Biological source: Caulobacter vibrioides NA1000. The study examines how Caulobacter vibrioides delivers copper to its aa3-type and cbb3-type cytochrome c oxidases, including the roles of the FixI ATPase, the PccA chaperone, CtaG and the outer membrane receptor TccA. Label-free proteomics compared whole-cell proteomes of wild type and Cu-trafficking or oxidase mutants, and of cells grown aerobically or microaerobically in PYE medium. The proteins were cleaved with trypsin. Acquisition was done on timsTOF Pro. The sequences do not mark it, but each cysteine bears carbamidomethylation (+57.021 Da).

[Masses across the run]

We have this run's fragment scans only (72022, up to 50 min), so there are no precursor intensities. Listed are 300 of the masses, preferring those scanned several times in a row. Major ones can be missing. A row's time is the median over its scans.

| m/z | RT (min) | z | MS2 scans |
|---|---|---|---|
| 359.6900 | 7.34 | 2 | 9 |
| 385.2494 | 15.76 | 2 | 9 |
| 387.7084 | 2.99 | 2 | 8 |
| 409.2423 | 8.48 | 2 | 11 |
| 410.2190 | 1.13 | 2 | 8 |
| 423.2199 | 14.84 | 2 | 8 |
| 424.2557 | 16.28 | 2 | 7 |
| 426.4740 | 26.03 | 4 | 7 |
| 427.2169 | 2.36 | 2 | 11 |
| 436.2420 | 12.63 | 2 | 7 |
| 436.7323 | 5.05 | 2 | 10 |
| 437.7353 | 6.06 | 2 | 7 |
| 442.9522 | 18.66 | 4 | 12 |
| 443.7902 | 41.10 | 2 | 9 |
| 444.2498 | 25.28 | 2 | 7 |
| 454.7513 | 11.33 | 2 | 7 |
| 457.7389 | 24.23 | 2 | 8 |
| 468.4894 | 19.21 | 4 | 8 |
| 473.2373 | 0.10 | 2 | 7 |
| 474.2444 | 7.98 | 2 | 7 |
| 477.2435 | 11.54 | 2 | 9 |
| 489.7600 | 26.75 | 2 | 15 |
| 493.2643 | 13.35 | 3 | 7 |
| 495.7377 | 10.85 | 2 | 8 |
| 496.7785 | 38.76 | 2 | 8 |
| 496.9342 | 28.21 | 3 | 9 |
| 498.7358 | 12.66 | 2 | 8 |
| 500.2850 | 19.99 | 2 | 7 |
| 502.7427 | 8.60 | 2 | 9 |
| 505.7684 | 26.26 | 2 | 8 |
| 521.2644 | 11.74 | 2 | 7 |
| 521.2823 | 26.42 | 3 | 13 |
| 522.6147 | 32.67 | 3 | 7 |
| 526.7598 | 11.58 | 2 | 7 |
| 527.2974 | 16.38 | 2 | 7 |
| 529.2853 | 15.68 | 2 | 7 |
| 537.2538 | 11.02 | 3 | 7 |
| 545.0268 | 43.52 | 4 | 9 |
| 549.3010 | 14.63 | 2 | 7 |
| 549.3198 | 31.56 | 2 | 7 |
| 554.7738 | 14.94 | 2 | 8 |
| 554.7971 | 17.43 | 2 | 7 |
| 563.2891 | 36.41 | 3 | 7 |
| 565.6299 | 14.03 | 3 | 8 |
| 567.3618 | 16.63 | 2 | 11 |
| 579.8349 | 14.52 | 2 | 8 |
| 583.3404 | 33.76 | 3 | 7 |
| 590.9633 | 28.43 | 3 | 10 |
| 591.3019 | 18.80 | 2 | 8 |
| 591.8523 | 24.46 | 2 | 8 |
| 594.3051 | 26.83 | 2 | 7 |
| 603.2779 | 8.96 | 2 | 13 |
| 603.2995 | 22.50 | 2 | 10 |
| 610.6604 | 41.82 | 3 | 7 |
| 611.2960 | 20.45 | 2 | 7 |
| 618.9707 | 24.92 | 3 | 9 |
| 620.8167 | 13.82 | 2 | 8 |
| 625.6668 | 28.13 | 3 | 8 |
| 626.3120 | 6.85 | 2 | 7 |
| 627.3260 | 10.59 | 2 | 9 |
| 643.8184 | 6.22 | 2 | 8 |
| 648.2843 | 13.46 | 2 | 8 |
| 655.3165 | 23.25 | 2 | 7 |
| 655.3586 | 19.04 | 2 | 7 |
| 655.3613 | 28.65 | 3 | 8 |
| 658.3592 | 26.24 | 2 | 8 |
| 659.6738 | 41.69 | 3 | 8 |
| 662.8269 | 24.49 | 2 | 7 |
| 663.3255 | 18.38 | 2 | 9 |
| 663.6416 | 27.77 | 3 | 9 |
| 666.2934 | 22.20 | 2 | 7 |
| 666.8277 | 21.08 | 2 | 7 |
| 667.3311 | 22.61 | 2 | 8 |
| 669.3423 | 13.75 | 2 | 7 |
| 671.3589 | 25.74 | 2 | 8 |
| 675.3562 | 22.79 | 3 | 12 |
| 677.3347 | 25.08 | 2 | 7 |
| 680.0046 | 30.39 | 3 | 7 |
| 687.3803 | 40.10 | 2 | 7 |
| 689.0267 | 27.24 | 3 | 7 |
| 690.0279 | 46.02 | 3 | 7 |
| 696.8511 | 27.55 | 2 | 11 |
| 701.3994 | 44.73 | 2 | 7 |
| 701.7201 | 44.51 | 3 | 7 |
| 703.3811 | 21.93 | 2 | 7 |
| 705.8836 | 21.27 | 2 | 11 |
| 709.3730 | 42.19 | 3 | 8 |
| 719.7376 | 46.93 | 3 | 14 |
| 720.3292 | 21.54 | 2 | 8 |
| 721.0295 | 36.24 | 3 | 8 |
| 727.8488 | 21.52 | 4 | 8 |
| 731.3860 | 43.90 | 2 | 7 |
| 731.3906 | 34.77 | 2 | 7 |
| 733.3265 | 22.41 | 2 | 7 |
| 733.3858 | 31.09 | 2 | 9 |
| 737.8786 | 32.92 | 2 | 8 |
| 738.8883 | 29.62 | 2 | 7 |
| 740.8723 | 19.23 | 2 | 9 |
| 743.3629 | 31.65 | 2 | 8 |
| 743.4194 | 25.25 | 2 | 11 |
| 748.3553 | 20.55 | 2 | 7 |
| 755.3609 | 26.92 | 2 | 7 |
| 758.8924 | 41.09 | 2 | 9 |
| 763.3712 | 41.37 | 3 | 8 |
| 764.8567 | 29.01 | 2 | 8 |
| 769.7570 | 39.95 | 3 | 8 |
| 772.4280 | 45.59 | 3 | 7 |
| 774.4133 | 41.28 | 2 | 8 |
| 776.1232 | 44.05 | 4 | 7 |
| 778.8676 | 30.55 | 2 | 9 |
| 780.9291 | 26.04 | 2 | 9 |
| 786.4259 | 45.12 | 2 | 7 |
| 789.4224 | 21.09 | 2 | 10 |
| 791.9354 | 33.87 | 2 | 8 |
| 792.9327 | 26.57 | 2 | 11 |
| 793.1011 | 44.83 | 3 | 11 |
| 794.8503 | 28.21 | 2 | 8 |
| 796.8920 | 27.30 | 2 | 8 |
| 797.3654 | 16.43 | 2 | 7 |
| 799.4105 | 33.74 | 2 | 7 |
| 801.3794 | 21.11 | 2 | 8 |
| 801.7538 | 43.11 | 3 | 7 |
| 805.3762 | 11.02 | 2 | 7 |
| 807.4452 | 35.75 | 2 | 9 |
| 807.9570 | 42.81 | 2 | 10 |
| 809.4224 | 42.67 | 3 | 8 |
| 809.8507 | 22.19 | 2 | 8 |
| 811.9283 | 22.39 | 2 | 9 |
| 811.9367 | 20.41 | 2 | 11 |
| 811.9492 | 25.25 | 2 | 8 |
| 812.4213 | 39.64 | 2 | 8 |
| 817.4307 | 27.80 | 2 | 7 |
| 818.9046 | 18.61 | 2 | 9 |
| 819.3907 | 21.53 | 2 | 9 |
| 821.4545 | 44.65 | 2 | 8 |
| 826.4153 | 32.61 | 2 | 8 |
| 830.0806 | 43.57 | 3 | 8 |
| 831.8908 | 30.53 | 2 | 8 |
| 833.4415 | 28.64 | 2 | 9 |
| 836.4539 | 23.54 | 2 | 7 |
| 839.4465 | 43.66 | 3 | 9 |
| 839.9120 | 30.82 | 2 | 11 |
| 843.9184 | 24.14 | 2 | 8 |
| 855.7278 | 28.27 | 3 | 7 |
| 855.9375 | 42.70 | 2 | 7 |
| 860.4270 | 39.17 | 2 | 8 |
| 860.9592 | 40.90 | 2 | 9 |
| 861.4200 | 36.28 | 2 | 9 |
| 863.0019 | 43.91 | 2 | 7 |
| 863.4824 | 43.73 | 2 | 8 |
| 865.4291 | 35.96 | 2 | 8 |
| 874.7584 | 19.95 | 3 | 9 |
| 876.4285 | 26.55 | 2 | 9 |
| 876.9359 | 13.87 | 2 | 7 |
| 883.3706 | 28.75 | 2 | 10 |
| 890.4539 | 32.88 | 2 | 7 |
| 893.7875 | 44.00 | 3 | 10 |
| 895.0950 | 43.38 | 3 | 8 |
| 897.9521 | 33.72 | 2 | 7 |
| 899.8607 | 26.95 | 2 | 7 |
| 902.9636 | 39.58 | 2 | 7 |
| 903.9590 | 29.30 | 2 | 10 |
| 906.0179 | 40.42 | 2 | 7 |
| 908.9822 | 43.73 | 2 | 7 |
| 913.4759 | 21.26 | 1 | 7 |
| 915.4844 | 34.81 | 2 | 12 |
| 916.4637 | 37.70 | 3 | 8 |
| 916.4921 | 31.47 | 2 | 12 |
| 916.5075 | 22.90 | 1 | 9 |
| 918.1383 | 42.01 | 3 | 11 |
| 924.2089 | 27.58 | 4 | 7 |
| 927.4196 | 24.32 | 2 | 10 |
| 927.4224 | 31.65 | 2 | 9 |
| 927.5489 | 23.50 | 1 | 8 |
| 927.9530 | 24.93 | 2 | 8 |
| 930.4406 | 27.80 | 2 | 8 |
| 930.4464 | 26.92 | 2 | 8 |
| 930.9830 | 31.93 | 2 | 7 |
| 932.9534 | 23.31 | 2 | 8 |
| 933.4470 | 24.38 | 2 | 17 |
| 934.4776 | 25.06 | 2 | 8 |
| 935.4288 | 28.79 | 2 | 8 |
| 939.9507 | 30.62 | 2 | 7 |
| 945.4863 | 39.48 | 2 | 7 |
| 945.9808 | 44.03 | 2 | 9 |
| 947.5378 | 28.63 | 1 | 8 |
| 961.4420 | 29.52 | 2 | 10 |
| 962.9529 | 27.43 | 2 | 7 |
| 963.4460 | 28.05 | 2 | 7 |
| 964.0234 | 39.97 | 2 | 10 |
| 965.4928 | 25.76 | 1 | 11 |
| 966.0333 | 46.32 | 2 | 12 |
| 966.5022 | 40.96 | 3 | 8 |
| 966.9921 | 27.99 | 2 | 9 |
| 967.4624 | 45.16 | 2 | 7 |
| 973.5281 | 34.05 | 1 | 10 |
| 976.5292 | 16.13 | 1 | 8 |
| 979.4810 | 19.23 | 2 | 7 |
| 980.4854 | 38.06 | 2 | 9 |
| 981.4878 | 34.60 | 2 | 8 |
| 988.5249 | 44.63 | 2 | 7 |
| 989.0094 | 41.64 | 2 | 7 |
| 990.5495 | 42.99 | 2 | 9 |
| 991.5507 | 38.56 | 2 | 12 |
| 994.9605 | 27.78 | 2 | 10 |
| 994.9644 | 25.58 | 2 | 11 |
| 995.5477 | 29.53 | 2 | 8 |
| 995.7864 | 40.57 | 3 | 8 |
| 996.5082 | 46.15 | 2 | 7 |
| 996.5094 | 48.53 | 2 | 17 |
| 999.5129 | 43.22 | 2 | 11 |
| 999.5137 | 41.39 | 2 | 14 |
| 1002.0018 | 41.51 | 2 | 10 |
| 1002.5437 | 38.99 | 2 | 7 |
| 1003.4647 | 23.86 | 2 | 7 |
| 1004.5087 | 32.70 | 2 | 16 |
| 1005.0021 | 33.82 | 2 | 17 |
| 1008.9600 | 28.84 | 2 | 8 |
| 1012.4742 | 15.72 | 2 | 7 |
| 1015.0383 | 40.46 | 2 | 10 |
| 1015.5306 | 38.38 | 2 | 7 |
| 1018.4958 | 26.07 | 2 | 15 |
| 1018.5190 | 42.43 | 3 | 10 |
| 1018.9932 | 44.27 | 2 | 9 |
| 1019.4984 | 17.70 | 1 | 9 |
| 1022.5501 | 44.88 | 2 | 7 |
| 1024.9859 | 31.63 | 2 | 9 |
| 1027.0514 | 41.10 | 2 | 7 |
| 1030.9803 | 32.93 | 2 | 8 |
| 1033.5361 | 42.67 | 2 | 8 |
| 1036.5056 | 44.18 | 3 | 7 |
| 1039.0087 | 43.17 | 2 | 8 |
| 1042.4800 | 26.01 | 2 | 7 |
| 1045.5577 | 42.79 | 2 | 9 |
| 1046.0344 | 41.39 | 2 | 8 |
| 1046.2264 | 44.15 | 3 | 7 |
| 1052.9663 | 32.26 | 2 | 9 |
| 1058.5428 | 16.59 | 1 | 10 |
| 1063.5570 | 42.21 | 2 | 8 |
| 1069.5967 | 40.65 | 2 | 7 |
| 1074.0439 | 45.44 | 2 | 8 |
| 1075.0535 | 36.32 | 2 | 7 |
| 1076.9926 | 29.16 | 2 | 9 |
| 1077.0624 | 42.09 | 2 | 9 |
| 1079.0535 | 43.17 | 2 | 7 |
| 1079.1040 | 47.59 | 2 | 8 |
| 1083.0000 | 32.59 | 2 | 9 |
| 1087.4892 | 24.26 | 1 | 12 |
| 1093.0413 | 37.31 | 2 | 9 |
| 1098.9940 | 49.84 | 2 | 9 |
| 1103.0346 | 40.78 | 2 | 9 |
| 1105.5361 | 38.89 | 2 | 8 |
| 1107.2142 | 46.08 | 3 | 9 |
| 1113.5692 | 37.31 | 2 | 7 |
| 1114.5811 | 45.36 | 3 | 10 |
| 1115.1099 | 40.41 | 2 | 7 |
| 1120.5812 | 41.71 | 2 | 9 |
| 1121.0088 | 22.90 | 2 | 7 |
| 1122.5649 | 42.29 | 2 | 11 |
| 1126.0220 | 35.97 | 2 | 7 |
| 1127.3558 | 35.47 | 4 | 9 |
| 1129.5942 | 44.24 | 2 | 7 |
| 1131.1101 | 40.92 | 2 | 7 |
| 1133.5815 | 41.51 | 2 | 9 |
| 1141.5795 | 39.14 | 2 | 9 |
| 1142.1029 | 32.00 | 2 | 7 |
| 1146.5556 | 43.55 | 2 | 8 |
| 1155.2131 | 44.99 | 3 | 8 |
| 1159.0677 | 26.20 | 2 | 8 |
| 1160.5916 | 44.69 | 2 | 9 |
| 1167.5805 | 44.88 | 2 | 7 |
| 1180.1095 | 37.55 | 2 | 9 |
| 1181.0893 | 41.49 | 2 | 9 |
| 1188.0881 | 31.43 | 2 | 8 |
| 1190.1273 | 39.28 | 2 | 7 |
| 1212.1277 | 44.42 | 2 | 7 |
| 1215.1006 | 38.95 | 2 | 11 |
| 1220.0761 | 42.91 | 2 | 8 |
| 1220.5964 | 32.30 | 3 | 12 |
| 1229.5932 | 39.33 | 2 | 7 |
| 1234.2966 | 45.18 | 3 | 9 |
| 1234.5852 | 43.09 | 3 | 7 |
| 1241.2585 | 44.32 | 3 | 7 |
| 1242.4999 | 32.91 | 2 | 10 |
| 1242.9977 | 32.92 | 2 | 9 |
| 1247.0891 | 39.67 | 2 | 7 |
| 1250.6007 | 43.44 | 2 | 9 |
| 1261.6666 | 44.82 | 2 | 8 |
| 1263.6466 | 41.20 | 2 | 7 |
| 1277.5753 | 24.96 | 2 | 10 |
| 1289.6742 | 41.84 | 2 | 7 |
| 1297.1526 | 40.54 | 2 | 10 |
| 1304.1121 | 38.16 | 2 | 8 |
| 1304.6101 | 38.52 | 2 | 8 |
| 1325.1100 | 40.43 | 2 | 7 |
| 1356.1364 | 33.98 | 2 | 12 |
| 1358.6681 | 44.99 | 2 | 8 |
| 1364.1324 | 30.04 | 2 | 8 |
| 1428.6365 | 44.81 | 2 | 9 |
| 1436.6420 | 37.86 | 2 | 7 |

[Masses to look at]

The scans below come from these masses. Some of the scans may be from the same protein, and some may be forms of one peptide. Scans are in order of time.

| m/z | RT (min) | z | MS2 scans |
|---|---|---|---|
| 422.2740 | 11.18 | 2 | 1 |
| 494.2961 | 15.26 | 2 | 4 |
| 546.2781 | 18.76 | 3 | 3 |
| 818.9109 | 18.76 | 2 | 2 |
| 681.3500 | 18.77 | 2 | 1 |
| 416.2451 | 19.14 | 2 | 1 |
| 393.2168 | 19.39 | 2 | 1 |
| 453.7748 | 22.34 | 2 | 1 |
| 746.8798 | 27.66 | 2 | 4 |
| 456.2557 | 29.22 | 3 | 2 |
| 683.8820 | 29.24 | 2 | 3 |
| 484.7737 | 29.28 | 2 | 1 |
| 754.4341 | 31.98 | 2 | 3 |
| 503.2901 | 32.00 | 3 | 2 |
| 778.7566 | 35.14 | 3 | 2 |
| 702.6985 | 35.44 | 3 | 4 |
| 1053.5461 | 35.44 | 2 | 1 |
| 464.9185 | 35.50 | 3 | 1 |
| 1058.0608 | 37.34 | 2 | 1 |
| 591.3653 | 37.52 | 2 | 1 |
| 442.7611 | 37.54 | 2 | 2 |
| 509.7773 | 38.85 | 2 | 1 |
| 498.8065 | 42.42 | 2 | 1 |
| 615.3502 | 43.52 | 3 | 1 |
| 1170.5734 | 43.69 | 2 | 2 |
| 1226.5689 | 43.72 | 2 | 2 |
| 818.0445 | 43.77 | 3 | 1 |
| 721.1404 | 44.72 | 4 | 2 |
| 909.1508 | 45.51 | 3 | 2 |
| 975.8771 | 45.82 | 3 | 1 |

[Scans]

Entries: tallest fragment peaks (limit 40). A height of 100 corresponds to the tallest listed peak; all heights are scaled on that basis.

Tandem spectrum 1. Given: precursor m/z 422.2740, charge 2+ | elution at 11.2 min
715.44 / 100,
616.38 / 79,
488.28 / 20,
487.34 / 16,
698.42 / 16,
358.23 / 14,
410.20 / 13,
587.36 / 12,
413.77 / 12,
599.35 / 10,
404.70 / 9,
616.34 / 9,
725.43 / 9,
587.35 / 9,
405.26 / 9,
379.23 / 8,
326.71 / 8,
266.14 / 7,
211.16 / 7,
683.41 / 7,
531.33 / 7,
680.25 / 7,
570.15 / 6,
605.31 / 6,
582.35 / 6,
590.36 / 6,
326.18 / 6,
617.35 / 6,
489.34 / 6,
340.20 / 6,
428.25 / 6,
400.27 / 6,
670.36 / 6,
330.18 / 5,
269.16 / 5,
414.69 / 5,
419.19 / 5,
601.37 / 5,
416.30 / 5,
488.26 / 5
Fragment assignments: y6++ (358.23), prec-NH3++ (413.77), y3 (416.30), b4 (428.25), y4 (487.34), y5-NH3 (599.35), y5 (616.38), y6-NH3 (698.42), y6 (715.44)
Sequence: KVEALRK - 0.70

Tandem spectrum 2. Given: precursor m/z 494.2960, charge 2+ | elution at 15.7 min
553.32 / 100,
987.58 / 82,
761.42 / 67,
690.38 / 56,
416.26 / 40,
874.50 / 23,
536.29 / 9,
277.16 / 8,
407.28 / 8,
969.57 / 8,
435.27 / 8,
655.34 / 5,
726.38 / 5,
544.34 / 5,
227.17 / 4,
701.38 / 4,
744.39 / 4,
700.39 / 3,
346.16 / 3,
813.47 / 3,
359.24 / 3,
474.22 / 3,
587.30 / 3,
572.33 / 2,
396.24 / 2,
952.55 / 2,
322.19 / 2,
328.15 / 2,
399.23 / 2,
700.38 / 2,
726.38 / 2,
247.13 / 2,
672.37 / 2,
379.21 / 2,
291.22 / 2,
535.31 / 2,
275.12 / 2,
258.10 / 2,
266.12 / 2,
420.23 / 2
Fragment assignments: b2 (227.17), int. HGA (266.12), y5++ (277.16), int. LAH (322.19), int. AHH (346.16), y3 (359.24), int. HGAL (379.21), y4-NH3 (399.23), a4 (407.28), y4 (416.26), b4 (435.27), y5-NH3 (536.29), a5 (544.34), y5 (553.32), b5 (572.33), y6 (690.38), b7 (700.39), y7-NH3 (744.39), y7 (761.42), b8 (813.47), y8 (874.50), prec (987.58)
Sequence: LLAHHGALR - 0.99

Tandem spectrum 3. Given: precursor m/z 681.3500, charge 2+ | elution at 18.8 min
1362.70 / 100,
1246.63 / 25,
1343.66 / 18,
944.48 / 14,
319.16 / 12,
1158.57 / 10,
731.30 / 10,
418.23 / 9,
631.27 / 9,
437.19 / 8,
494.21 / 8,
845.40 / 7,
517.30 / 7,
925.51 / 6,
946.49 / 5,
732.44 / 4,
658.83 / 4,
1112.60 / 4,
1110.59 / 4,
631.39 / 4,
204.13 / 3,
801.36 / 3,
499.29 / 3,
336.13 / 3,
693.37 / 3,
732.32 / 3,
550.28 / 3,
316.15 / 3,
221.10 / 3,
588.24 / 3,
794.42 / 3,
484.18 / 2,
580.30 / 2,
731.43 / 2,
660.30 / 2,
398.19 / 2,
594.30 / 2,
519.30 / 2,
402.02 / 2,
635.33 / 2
Fragment assignments: y2 (204.13), y3 (319.16), y4 (418.23), b5 (437.19), b6 (494.21), y5-H2O (499.29), y5 (517.30), b7 (631.27), y7 (731.43), b8 (732.32), b9 (845.40), y9 (925.51), b10 (944.48), y11 (1110.59), b12 (1158.57)
Sequence: GGHNAGHTLVVDGK - 0.99

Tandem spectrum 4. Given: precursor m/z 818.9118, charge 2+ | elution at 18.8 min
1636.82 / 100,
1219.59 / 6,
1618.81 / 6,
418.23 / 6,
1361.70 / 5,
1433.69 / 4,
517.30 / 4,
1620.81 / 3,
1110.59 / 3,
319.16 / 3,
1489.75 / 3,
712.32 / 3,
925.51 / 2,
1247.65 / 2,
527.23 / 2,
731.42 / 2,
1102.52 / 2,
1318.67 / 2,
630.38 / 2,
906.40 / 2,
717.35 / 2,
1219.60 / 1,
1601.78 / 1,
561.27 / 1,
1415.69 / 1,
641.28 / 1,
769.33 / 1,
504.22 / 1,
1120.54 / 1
Relative to scan 3, this peptide measures about 275.12 Da heavier. Recurring here: scan 3's y3, y4, y5, y7, y9 and y11. Moved by the same mass: scan 3's b5 to 712.32 (b7 here), b6 to 769.33 (b8 here), b7 to 906.40 (b9 here), b9 to 1120.54 (b11 here), b10 to 1219.59 (b12 here).
Fragment assignments: y3 (319.16), y4 (418.23), b10++ (504.22), y5 (517.30), b5 (527.23), y6 (630.38), b6 (641.28), b7 (712.32), b14++ (717.35), y7 (731.42), b8 (769.33), b9 (906.40), y9 (925.51), b11-H2O (1102.52), y11 (1110.59), b11 (1120.54), b12 (1219.59), y12 (1247.65), b13 (1318.67), y14 (1361.70), b14-H2O (1415.69), b14 (1433.69), y15 (1489.75), prec (1636.82)
Sequence: FQGGHNAGHTLVVDGK - 0.99

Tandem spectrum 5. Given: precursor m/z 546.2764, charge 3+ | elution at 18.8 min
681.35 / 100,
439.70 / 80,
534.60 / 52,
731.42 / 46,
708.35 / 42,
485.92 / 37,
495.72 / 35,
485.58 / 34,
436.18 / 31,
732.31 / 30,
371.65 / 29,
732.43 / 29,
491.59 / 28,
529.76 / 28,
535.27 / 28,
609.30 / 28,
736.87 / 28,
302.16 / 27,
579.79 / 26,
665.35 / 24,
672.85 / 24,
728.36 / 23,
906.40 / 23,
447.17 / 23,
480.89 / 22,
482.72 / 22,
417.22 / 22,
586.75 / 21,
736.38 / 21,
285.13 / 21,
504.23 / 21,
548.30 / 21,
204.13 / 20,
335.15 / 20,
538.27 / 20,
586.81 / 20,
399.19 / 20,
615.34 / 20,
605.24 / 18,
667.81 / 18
Same neutral mass as scan 4, in a different charge state and at about the same time. Recurring here: scan 4's b9, b10++ and y7.
Fragment assignments: y2 (204.13), b10-NH3++ (495.72), b10++ (504.23), y14-NH3++ (672.85), y14++ (681.35), b14-H2O++ (708.35), y7 (731.42), y15-H2O++ (736.38), y15-NH3++ (736.87), b9 (906.40)
Sequence: FQGGHNAGHTLVVDGK - 0.90

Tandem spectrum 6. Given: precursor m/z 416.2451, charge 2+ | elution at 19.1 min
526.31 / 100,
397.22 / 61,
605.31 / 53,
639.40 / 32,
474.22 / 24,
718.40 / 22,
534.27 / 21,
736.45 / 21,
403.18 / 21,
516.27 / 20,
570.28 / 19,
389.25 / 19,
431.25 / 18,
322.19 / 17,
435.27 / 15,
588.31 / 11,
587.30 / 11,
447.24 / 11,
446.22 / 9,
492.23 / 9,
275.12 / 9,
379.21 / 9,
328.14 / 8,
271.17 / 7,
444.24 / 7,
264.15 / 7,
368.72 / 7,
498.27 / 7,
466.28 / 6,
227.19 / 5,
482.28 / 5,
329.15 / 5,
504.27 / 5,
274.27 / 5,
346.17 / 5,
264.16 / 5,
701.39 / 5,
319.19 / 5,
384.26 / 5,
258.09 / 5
Against scan 2, the neutral mass is about 156.10 Da lighter. Recurring here: scan 2's b4. Moved by the same mass: that scan's y5 to 397.22 (y4 here), y6 to 534.27 (y5 here), y7 to 605.31 (y6 here), y8 to 718.40 (y7 here).
Fragment assignments: int. LAH (322.19), y4-H2O (379.21), y4 (397.22), int. AHHG (403.18), b4 (435.27), y5 (534.27), y6 (605.31), y7 (718.40)
Sequence: LLAHHGAL - 0.98

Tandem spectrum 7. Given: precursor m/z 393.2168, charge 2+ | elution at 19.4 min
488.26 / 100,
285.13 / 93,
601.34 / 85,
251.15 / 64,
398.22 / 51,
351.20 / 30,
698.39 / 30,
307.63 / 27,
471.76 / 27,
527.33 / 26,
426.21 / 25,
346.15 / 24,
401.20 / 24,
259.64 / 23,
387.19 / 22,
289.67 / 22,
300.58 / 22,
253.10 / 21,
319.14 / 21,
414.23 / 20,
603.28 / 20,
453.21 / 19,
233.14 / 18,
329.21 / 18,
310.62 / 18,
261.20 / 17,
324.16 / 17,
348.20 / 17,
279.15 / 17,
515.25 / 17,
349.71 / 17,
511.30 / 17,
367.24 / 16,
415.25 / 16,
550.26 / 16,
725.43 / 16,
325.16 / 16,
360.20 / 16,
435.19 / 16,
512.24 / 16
Fragment assignments: int. PLH (348.20), y6++ (349.71), y3 (351.20), int. LHF (398.22), y4 (488.26), y5 (601.34), y6 (698.39)
Sequence: SPLHFKG - 0.95

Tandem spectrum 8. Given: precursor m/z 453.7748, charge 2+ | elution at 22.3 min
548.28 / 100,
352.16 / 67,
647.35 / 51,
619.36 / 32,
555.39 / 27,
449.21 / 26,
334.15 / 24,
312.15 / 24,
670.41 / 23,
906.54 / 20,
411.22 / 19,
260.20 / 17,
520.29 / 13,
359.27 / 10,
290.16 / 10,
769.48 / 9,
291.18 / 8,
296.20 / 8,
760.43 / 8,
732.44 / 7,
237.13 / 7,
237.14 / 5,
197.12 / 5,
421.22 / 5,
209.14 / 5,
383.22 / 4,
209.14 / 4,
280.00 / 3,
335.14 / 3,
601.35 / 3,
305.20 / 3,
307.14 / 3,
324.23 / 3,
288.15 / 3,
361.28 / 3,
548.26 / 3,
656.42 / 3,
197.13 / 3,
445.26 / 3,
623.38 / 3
Fragment assignments: int. PV (197.13), a2 (209.14), b2 (237.14), y2 (260.20), int. PVV (296.20), b3-H2O (334.15), b3 (352.16), y3 (359.27), int. VDPV (411.22), a4 (421.22), prec-NH3++ (445.26), b4 (449.21), a5 (520.29), b5 (548.28), y5 (555.39), a6 (619.36), b6 (647.35), y6 (670.41), a7 (732.44), b7 (760.43), y7 (769.48), prec (906.54)
Sequence: HVDPVVLK - 0.99

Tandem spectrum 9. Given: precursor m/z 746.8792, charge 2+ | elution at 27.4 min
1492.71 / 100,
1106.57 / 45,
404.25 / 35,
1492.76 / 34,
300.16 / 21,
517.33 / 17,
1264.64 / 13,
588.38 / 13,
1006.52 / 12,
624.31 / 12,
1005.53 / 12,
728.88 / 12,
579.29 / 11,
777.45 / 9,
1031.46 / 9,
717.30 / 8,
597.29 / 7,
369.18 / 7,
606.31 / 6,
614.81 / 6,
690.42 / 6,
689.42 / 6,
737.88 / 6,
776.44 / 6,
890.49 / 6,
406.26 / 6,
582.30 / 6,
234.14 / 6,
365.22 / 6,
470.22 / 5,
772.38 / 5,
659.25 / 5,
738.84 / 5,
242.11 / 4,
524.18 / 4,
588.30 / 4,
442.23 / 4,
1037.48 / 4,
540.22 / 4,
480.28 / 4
Fragment assignments: no assignments
Sequence: no peptide assigned

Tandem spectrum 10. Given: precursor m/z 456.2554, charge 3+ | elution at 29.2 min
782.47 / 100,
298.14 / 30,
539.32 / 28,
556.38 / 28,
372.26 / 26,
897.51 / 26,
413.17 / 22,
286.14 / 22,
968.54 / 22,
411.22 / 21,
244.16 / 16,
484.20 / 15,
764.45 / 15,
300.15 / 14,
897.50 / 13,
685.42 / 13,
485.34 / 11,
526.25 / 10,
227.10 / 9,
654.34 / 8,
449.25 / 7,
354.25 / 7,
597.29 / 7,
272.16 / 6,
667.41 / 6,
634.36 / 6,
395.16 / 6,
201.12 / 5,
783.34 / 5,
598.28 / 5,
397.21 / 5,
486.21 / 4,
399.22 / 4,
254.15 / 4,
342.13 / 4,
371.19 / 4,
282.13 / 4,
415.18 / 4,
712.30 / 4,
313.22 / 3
Fragment assignments: int. PE (227.10), y2 (244.16), b3 (286.14), int. PEA (298.14), int. ADL (300.15), int. ALK (313.22), int. DPE (342.13), y3-H2O (354.25), y3 (372.26), int. LADP (397.21), b4 (399.22), int. PEAL (411.22), int. ADPE (413.17), int. DLAD (415.18), y8++ (449.25), y4 (485.34), int. PEALK (539.32), y5 (556.38), y12++ (634.36), y6-H2O (667.41), y6 (685.42), y7 (782.47), y8 (897.51), y9 (968.54)
Sequence: VADLADPEALKPK - 0.99

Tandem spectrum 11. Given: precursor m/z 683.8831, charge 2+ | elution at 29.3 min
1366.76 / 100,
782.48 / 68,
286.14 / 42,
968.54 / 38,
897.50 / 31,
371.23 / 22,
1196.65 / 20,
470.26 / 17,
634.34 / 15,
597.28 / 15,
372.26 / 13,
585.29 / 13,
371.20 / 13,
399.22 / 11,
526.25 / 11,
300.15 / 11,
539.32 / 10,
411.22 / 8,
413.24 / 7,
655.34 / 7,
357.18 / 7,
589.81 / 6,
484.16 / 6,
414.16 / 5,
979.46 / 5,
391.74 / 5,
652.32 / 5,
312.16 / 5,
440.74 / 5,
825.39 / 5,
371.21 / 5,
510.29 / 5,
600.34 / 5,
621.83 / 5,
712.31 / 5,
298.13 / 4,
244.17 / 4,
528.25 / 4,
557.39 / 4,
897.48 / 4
The same neutral mass as scan 10, in a different charge state and at about the same time. Shared peaks include that scan's b3, b4, y2, y3, y7, y8, y9 and y12++.
Fragment assignments: y2 (244.17), b3 (286.14), a4 (371.23), y3 (372.26), b4 (399.22), b5 (470.26), b6 (585.29), y12++ (634.34), y7 (782.48), y8 (897.50), y9 (968.54), y11 (1196.65), prec (1366.76)
Sequence: VADLADPEALKPK - 0.99

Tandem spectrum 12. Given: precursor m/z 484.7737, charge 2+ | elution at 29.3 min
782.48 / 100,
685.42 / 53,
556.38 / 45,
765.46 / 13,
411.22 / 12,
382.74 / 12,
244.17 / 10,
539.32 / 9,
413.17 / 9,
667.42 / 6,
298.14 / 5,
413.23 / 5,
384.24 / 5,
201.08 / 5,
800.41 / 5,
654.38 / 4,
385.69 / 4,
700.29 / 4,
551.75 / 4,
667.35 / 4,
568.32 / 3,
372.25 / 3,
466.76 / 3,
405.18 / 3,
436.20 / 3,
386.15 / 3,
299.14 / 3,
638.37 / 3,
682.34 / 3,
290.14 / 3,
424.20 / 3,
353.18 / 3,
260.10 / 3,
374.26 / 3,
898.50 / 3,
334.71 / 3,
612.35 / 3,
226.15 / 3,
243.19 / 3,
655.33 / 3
Against scan 10, the neutral mass is about 398.21 Da lighter. Recurring here: that scan's y2, y5, y6 and y7.
Fragment assignments: y2-H2O (226.15), y2 (244.17), int. PEA (298.14), y7-H2O++ (382.74), int. PEAL (411.22), b4 (413.17), int. PEALK (539.32), y5 (556.38), y6-H2O (667.42), y6 (685.42), y7 (782.48)
Sequence: ADPEALKPK - 0.99

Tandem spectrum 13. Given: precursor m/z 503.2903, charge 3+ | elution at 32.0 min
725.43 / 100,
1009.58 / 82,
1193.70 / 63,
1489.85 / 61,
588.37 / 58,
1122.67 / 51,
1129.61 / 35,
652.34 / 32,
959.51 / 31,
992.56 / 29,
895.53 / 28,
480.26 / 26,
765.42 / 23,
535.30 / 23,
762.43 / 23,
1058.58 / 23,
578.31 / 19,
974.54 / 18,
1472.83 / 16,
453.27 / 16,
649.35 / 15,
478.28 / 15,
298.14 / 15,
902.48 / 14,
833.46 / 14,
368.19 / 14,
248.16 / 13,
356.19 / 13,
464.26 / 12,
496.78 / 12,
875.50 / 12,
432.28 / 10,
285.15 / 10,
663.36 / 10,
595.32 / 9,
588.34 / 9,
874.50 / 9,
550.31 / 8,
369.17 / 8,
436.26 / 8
Fragment assignments: y2 (248.16), int. ING (285.15), b3-NH3 (298.14), int. AING (356.19), b4-H2O (368.19), b4-NH3 (369.17), y4 (432.28), b10-H2O++ (480.26), y10-NH3++ (496.78), y12-H2O++ (588.34), y6 (588.37), b6-H2O (595.32), b7-H2O (652.34), y7 (725.43), b8-H2O (765.42), y9 (895.53), b9-H2O (902.48), b10-H2O (959.51), y10-NH3 (992.56), y10 (1009.58), b11-H2O (1058.58), y11 (1122.67), b12-H2O (1129.61), y12 (1193.70)
Sequence: QSVAINGIHGVALTK - 0.99

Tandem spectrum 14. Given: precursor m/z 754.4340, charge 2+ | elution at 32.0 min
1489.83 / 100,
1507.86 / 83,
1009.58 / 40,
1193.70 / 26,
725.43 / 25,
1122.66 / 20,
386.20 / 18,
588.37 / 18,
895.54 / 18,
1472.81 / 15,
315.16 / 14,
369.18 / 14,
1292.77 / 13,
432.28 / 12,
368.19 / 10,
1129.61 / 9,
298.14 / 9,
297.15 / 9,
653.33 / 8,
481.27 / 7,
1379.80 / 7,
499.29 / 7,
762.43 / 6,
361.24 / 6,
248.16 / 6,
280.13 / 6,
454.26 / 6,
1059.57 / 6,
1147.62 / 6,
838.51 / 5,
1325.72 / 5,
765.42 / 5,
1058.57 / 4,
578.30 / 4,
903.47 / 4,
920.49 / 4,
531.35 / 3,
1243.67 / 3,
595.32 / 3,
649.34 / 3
Same neutral mass as scan 13, in a different charge state and at about the same time. The peaks in common include scan 13's y2, y4, y6, y7, y9, y10, y11 and y12.
Fragment assignments: y2 (248.16), b3-H2O (297.15), b3-NH3 (298.14), b3 (315.16), y3 (361.24), b4-H2O (368.19), b4-NH3 (369.18), b4 (386.20), y4 (432.28), b5 (499.29), y5 (531.35), y6 (588.37), b6-H2O (595.32), b7-NH3 (653.33), y7 (725.43), b8-H2O (765.42), y8 (838.51), y9 (895.54), b9-NH3 (903.47), b9 (920.49), y10 (1009.58), b11-H2O (1058.57), b11-NH3 (1059.57), y11 (1122.66), b12-H2O (1129.61), b12 (1147.62), y12 (1193.70), b13-NH3 (1243.67), y13 (1292.77), y14 (1379.80), prec (1507.86)
Sequence: QSVAINGIHGVALTK - 0.99

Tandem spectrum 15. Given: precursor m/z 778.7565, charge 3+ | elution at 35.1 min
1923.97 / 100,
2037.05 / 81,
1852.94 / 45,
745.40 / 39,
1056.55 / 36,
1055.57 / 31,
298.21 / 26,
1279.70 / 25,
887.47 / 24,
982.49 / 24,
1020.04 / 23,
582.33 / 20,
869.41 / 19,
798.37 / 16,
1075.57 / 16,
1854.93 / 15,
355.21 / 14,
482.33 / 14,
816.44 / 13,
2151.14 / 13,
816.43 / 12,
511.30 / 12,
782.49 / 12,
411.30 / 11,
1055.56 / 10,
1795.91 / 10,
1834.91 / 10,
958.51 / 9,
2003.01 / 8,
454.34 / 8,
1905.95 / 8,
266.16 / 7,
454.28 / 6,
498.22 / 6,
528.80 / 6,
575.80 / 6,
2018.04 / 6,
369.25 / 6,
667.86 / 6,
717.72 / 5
Fragment assignments: y2-H2O (266.16), b3 (298.21), y3 (355.21), b4 (411.30), y4 (454.28), b5 (482.33), int. PGEVD (498.22), y5 (511.30), y6 (582.33), y7 (745.40), b8 (782.49), y8 (816.44), y9 (887.47), y10 (958.51), y11 (1055.56), y22++ (1075.57), b13 (1279.70), y18 (1795.91), y19-H2O (1834.91), y19 (1852.94), y20-H2O (1905.95), y20 (1923.97), y21 (2037.05)
Sequence: ALILAGSRPGEVDPAAAYAGVAHK - 0.99

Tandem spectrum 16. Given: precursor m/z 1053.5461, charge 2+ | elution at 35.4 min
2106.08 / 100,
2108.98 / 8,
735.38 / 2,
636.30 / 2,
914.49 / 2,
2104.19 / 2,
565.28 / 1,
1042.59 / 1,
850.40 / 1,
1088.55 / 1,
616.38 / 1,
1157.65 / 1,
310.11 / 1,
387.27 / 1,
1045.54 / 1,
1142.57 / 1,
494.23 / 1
Fragment assignments: y3 (387.27), b5 (494.23), b6 (565.28), b7 (636.30), b8 (735.38), b9 (850.40), y8 (914.49), y9 (1042.59), prec (2106.08)
Sequence: AHDGLAAVDVDKPSDLDLVR - 0.90

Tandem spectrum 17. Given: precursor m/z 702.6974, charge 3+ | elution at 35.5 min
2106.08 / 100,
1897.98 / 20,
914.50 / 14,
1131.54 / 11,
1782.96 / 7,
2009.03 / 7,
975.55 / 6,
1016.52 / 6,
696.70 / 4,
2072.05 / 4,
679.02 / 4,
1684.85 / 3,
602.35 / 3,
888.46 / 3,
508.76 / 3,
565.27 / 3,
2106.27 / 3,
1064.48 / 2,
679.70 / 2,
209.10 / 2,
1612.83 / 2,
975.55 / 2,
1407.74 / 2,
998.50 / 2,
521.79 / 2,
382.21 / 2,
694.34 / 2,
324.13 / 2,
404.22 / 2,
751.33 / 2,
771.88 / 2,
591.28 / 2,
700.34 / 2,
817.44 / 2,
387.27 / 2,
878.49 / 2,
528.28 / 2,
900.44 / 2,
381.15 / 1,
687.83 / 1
Same neutral mass as scan 16, at another charge and at about the same time. The peaks in common include that scan's b6, y3 and y8.
Fragment assignments: b2 (209.10), b3 (324.13), b4 (381.15), y3 (387.27), y9++ (521.79), b6 (565.27), y19+++ (679.02), prec-H2O+++ (696.70), y7 (817.44), y8 (914.50), b11 (1064.48), y15 (1612.83), y17 (1782.96), y18 (1897.98), prec (2106.08)
Sequence: AHDGLAAVDVDKPSDLDLVR - 0.90

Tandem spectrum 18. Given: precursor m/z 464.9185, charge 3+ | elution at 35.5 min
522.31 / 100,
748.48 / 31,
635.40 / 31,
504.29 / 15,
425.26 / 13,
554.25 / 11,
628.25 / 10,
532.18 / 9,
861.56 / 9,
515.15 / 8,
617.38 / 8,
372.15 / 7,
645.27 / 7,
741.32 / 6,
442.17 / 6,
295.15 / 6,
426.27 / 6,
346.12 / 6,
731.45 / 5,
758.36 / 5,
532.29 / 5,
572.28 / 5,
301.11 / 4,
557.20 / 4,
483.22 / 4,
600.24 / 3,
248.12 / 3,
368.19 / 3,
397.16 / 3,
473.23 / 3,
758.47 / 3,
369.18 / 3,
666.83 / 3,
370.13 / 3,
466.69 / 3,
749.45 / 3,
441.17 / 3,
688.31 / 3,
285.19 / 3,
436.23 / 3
Fragment assignments: y2-NH3 (295.15), b3 (301.11), int. NAC (346.12), b4 (372.15), y3 (425.26), b5-NH3 (515.15), y4 (522.31), b5 (532.18), b6-NH3 (628.25), y5 (635.40), b6 (645.27), y6-NH3 (731.45), b7-NH3 (741.32), y6 (748.48), b7 (758.36), y7 (861.56)
Sequence: ADNACLILPLHR - 0.99

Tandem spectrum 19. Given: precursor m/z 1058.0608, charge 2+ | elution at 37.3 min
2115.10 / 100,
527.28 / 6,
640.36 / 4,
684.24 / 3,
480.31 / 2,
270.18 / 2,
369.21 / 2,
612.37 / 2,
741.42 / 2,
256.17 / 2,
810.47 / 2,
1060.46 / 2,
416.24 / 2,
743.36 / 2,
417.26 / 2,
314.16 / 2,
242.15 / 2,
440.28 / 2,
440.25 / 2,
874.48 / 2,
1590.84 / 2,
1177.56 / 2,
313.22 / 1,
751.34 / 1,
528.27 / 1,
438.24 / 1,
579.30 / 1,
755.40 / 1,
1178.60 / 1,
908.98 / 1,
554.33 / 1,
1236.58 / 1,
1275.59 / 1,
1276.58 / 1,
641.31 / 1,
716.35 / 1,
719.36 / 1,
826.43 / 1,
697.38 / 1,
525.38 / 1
Fragment assignments: b6 (527.28), a7 (612.37), b7 (640.36), y5 (641.31), b9 (810.47), prec (2115.10)
Sequence: LADAGVIVAAGHTNALYATMR - 0.90

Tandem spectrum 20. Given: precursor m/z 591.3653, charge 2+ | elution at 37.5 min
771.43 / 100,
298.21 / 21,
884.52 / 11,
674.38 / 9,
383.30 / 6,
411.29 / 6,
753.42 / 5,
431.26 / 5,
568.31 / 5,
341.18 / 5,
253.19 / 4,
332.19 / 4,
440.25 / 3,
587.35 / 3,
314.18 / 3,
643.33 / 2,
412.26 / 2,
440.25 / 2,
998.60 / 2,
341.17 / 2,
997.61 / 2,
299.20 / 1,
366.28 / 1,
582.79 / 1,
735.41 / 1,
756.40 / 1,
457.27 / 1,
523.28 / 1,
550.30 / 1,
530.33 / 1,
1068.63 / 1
Fragment assignments: b3 (298.21), y3-H2O (314.18), y3 (332.19), int. PSGV (341.18), a4 (383.30), b4 (411.29), y4 (431.26), int. PSGVV (440.25), y5 (530.33), int. PSGVVQ (568.31), y6 (587.35), y7 (674.38), y8-H2O (753.42), y8 (771.43), y9 (884.52), y10 (997.61), y11 (1068.63)
Sequence: LALLPSGVVQGK - 0.99

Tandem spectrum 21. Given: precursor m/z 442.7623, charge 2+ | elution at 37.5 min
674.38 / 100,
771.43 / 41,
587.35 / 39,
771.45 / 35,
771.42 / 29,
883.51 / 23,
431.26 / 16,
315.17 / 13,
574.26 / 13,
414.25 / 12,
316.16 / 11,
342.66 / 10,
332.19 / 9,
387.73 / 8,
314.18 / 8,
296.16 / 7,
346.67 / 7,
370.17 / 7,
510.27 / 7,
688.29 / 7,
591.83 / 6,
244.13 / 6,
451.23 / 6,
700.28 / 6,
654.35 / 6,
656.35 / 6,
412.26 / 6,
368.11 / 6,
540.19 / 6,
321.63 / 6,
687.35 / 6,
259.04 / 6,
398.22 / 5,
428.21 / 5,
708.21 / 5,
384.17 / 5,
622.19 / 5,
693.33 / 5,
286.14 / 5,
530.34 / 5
Against scan 20, the neutral mass is about 297.21 Da lighter. Shared peaks include scan 20's y3, y4, y6, y7 and y8.
Fragment assignments: int. SGV (244.13), y3-H2O (314.18), y3-NH3 (315.17), y3 (332.19), y4 (431.26), y6 (587.35), y7 (674.38), y8 (771.43)
Sequence: LPSGVVQGK - 0.99

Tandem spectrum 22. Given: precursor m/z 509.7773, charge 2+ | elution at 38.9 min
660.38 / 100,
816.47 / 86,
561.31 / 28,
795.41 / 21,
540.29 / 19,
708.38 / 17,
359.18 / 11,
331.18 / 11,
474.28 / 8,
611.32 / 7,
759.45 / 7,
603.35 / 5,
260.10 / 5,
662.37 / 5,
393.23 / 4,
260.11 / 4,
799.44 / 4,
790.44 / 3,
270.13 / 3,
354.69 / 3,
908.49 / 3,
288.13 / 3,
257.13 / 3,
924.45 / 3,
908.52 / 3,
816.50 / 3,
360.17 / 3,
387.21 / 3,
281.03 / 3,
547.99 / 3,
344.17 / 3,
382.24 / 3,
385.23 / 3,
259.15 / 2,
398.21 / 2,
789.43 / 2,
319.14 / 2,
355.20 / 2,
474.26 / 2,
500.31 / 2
Fragment assignments: b3 (260.11), a4 (331.18), y2-NH3 (344.17), b4 (359.18), int. MGVV (387.21), y8++ (474.26), y3 (474.28), y4 (561.31), y5 (660.38), y6 (759.45), y7-NH3 (799.44), y7 (816.47)
Sequence: AMGVVSLWR - 0.99

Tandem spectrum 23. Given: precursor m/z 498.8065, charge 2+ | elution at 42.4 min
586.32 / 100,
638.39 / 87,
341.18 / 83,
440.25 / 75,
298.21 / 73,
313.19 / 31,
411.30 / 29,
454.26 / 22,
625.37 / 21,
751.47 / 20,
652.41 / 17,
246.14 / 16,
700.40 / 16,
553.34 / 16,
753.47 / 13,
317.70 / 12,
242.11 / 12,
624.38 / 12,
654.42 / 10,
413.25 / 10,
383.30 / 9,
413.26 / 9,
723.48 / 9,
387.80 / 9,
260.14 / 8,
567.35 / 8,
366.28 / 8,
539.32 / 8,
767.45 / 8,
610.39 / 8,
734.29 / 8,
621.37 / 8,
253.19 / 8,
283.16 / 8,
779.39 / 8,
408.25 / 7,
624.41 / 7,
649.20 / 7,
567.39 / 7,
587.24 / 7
Relative to scan 20, the neutral mass is about 185.12 Da lighter. The peaks in common include scan 20's b3 and b4. Moved by the same mass: that scan's y4 to 246.14 (y2 here), y8 to 586.32 (y6 here).
Fragment assignments: int. PSG (242.11), y2 (246.14), b3 (298.21), int. PSGV (341.18), a4 (383.30), b4 (411.30), int. PSGVV (440.25), y6 (586.32), a7 (624.41), b7 (652.41), a8 (723.48), b8 (751.47)
Sequence: LALLPSGVVQ - 0.60

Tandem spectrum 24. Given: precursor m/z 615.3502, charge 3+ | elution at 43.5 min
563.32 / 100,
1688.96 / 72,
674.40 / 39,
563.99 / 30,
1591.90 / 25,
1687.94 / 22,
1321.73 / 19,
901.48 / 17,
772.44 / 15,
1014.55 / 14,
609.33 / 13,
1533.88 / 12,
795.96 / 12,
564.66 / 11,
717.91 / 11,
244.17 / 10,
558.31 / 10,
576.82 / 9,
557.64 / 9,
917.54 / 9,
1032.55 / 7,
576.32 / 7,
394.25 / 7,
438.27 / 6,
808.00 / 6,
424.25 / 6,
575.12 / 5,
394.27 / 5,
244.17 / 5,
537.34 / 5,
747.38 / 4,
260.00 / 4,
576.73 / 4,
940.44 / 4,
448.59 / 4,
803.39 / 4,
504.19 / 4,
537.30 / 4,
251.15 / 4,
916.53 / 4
Fragment assignments: y2 (244.17), int. PGVLGL (537.34), y16+++ (563.32), y10++ (576.32), y10++ 13C (576.82), y13++ (717.91), y7 (772.44), y15++ (795.96), y8 (901.48), y9 (1014.55), y12 (1321.73), y14 (1533.88), y16 (1687.94)
Sequence: GVPGVLGLHIEGPFLNPK - 0.99

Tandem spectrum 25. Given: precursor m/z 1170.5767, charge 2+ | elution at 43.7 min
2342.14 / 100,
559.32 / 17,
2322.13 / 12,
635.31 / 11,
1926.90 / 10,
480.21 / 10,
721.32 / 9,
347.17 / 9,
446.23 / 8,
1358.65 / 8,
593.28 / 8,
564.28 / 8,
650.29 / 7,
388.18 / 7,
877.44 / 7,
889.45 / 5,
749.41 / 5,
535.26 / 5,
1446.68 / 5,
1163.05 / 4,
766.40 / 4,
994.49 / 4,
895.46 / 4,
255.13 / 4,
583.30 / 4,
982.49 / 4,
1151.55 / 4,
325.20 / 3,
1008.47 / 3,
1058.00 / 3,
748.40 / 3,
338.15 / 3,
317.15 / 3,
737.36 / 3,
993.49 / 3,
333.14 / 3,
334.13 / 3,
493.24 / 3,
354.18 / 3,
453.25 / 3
Fragment assignments: y3 (347.17), y4 (446.23), int. PGAVGA (453.25), b6-H2O (493.24), y5 (559.32), b7-H2O (564.28), b8-H2O (635.31), b9-H2O (748.40), b9 (766.40), b10-H2O (877.44), y8 (889.45), b10 (895.46), b11 (982.49), y19++ (993.49), y12 (1358.65)
Sequence: EPGAVGAALESPDAWCGIIVDGR - 0.90

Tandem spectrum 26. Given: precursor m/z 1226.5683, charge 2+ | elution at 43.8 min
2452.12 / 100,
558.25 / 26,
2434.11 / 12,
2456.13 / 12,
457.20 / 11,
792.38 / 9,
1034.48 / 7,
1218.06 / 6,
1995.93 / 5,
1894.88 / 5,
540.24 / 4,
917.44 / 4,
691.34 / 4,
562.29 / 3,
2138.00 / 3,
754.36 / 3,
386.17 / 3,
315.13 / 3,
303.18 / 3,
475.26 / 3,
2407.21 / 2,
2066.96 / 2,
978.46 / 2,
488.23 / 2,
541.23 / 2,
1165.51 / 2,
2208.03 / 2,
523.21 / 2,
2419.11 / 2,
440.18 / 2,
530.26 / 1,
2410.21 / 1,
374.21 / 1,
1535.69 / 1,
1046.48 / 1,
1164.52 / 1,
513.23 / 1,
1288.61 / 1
Fragment assignments: y3 (303.18), b3 (315.13), y4 (374.21), b4 (386.17), b5-NH3 (440.18), b5 (457.20), y5 (475.26), a6 (530.26), b6-H2O (540.24), b6-NH3 (541.23), b6 (558.25), y6 (562.29), y7 (691.34), y8 (792.38), b9 (917.44), y9 (978.46), b10 (1046.48), y11 (1164.52), prec-NH3++ (1218.06), b12 (1288.61), y14 (1535.69), y17 (1894.88), y18 (1995.93), y19 (2066.96), y20 (2138.00), prec (2452.12)
Sequence: DQAAATPVYEEIEGWTESTAGAR - 0.99

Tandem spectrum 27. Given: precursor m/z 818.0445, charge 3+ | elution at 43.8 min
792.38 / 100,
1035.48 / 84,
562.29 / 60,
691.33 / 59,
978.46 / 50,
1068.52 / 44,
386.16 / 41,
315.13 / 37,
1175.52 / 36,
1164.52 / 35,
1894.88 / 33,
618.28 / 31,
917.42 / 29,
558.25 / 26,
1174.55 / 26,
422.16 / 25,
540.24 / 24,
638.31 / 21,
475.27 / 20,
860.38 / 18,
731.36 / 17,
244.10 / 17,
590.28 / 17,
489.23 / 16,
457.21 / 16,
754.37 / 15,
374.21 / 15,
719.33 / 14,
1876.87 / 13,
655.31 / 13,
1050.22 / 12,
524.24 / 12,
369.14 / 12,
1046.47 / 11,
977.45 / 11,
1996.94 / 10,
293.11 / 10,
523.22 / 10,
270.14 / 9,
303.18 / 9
The same neutral mass as scan 26, in a different charge state and at about the same time. The peaks in common include that scan's y4, y5, y6, y7, y8, y9, y11 and y17.
Fragment assignments: b2 (244.10), int. ATP (270.14), int. YE (293.11), y3 (303.18), b3 (315.13), b4-NH3 (369.14), y4 (374.21), b4 (386.16), int. YEE (422.16), b5 (457.21), y5 (475.27), int. PVYE (489.23), b6-H2O (540.24), b6 (558.25), y6 (562.29), int. PVYEE (618.28), b7 (655.31), y7 (691.33), int. PVYEEI (731.36), b8 (754.37), y8 (792.38), b9 (917.42), y9 (978.46), y10 (1035.48), b10 (1046.47), y11 (1164.52), b11 (1175.52), y17-H2O (1876.87), y17 (1894.88)
Sequence: DQAAATPVYEEIEGWTESTAGAR - 0.99

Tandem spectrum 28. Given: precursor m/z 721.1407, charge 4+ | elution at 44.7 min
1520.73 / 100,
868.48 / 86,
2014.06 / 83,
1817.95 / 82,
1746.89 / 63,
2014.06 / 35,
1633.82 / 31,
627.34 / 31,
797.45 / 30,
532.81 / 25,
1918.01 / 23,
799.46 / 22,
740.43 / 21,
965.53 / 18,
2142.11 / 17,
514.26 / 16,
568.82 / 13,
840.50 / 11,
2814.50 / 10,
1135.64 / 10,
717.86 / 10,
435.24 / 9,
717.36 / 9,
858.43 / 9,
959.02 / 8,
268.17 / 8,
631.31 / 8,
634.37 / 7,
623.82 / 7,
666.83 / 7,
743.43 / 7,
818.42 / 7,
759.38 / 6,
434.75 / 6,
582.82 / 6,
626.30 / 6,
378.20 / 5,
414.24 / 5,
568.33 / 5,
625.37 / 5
Fragment assignments: b8++ (434.75), b4 (514.26), b10++ (532.81), b11++ (568.33), b5 (627.34), y11++ (666.83), y12++ (717.36), y12++ 13C (717.86), b6 (740.43), b7 (797.45), a8 (840.50), b8 (868.48), y17++ (959.02), b9 (965.53), b11 (1135.64), y13 (1520.73), y14 (1633.82), y15 (1746.89), y16 (1817.95), y18 (2014.06), y20 (2142.11)
Sequence: RVEELIGAPVALLSTSPERDDTILMR - 0.90

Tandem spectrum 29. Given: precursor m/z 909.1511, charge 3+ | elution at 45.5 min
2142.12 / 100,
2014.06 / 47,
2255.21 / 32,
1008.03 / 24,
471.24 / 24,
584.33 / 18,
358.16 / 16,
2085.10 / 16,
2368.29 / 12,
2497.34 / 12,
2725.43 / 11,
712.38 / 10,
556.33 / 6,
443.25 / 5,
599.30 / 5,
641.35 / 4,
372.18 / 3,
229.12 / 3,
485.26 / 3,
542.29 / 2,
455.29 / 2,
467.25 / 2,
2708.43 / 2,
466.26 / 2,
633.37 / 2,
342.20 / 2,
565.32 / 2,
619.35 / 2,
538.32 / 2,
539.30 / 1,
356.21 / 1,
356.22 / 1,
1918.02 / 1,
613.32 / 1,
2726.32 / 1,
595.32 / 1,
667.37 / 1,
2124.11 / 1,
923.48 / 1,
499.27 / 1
Against scan 28, this peptide measures about 156.10 Da lighter. Shared peaks include scan 28's y18 and y20. Moved by the same mass: scan 28's b4 to 358.16 (b3 here), b5 to 471.24 (b4 here), b6 to 584.33 (b5 here), b7 to 641.35 (b6 here), b8 to 712.38 (b7 here).
Fragment assignments: b2 (229.12), b3 (358.16), int. EEL (372.18), a4 (443.25), b4 (471.24), int. EELI (485.26), a5 (556.33), b5 (584.33), y5 (633.37), b6 (641.35), b7 (712.38), y18 (2014.06), y19 (2085.10), y20-H2O (2124.11), y20 (2142.12), y21 (2255.21), y22 (2368.29), y23 (2497.34), prec (2725.43)
Sequence: VEELIGAPVALLSTSPERDDTILMR - 0.90

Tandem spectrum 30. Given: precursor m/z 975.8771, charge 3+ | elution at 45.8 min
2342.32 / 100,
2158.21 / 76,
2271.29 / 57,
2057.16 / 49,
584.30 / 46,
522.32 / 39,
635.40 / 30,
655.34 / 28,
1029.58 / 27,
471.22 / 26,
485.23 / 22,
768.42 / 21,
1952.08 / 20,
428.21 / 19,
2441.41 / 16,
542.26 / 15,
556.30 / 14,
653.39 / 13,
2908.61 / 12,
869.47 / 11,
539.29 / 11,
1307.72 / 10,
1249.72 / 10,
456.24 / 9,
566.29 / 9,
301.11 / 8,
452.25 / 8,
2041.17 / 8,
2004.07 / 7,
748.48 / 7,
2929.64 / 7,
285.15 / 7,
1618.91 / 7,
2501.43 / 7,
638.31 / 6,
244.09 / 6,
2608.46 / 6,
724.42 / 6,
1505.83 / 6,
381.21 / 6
Compared with scan 18, this peptide measures about 1532.88 Da heavier. The peaks in common include that scan's y4, y5 and y6.
Fragment assignments: int. DQ (244.09), int. QGV (285.15), int. DQG (301.11), b4 (428.21), b5 (485.23), y4 (522.32), a6 (556.30), b6-H2O (566.29), b6 (584.30), y5 (635.40), b7-NH3 (638.31), b7 (655.34), y6 (748.48), b8 (768.42), b9 (869.47), y23++ (1249.72), b13 (1307.72), y13 (1505.83), y14 (1618.91), y18 (2057.16), y19 (2158.21), y20 (2271.29), y21 (2342.32), y22 (2441.41), y24-H2O (2608.46)
Sequence: IADQGVAITPDLLILADNACLILPLHR - 0.90

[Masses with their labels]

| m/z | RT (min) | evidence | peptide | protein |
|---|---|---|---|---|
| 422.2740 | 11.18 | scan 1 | KVEALRK (uncertain) | MobA-like NTP transferase domain protein (A0A0H3C7K8), if the peptide is right |
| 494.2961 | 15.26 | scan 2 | LLAHHGALR | purA |
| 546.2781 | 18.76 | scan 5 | FQGGHNAGHTLVVDGK | purA |
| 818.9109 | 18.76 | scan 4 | FQGGHNAGHTLVVDGK | purA |
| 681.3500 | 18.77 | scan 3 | GGHNAGHTLVVDGK | purA |
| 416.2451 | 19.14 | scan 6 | LLAHHGAL | purA |
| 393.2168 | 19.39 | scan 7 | SPLHFKG | MobA-like NTP transferase domain protein (A0A0H3C7K8) |
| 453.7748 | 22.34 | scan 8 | HVDPVVLK | N-acetylglucosamine-6-phosphate deacetylase (A0A0H3C4P8) |
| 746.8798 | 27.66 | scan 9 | not assigned | - |
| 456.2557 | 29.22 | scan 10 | VADLADPEALKPK | purA |
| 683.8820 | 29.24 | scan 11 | VADLADPEALKPK | purA |
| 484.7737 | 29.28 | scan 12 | ADPEALKPK | purA |
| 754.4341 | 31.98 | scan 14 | QSVAINGIHGVALTK | purA |
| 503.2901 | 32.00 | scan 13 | QSVAINGIHGVALTK | purA |
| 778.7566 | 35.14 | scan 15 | ALILAGSRPGEVDPAAAYAGVAHK | MobA-like NTP transferase domain protein (A0A0H3C7K8) |
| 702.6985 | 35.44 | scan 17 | AHDGLAAVDVDKPSDLDLVR | MobA-like NTP transferase domain protein (A0A0H3C7K8) |
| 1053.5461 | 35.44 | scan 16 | AHDGLAAVDVDKPSDLDLVR | MobA-like NTP transferase domain protein (A0A0H3C7K8) |
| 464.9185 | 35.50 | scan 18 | ADNACLILPLHR | purA |
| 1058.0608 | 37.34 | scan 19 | LADAGVIVAAGHTNALYATMR | N-acetylglucosamine-6-phosphate deacetylase (A0A0H3C4P8) |
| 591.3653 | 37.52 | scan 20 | LALLPSGVVQGK | purA |
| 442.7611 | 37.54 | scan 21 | LPSGVVQGK | purA |
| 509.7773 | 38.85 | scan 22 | AMGVVSLWR | MobA-like NTP transferase domain protein (A0A0H3C7K8) |
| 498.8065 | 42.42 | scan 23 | LALLPSGVVQ (uncertain) | purA, if the peptide is right |
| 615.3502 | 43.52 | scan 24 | GVPGVLGLHIEGPFLNPK | N-acetylglucosamine-6-phosphate deacetylase (A0A0H3C4P8) |
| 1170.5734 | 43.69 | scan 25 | EPGAVGAALESPDAWCGIIVDGR | N-acetylglucosamine-6-phosphate deacetylase (A0A0H3C4P8) |
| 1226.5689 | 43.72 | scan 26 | DQAAATPVYEEIEGWTESTAGAR | purA |
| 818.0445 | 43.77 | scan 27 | DQAAATPVYEEIEGWTESTAGAR | purA |
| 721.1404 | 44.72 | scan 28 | RVEELIGAPVALLSTSPERDDTILMR | purA |
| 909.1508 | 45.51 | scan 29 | VEELIGAPVALLSTSPERDDTILMR | purA |
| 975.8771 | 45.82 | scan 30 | IADQGVAITPDLLILADNACLILPLHR | purA |

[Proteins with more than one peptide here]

- Scans 2, 3, 4, 5, 6, 10, 11, 12, 13, 14, 18, 20, 21, 26, 27, 28, 29 and 30: 14 peptides of Adenylosuccinate synthetase (purA, B8H3C9). These scans cover residues 33-48, 52-63, 85-111, 147-159, 163-171, 315-329, 361-383 and 398-423 of its 428 residues. Scan 23 may belong here too.
- Scans 7, 15, 16, 17 and 22: 4 peptides of MobA-like NTP transferase domain protein (CCNA_01211, A0A0H3C7K8). These scans cover residues 38-61, 199-207, 258-277 and 285-291 of its 291 residues. Scan 1 may belong here too.
- Scans 8, 19, 24 and 25: 4 peptides of N-acetylglucosamine-6-phosphate deacetylase (CCNA_00452, A0A0H3C4P8). These scans cover residues 119-136, 182-202 and 226-256 of its 378 residues.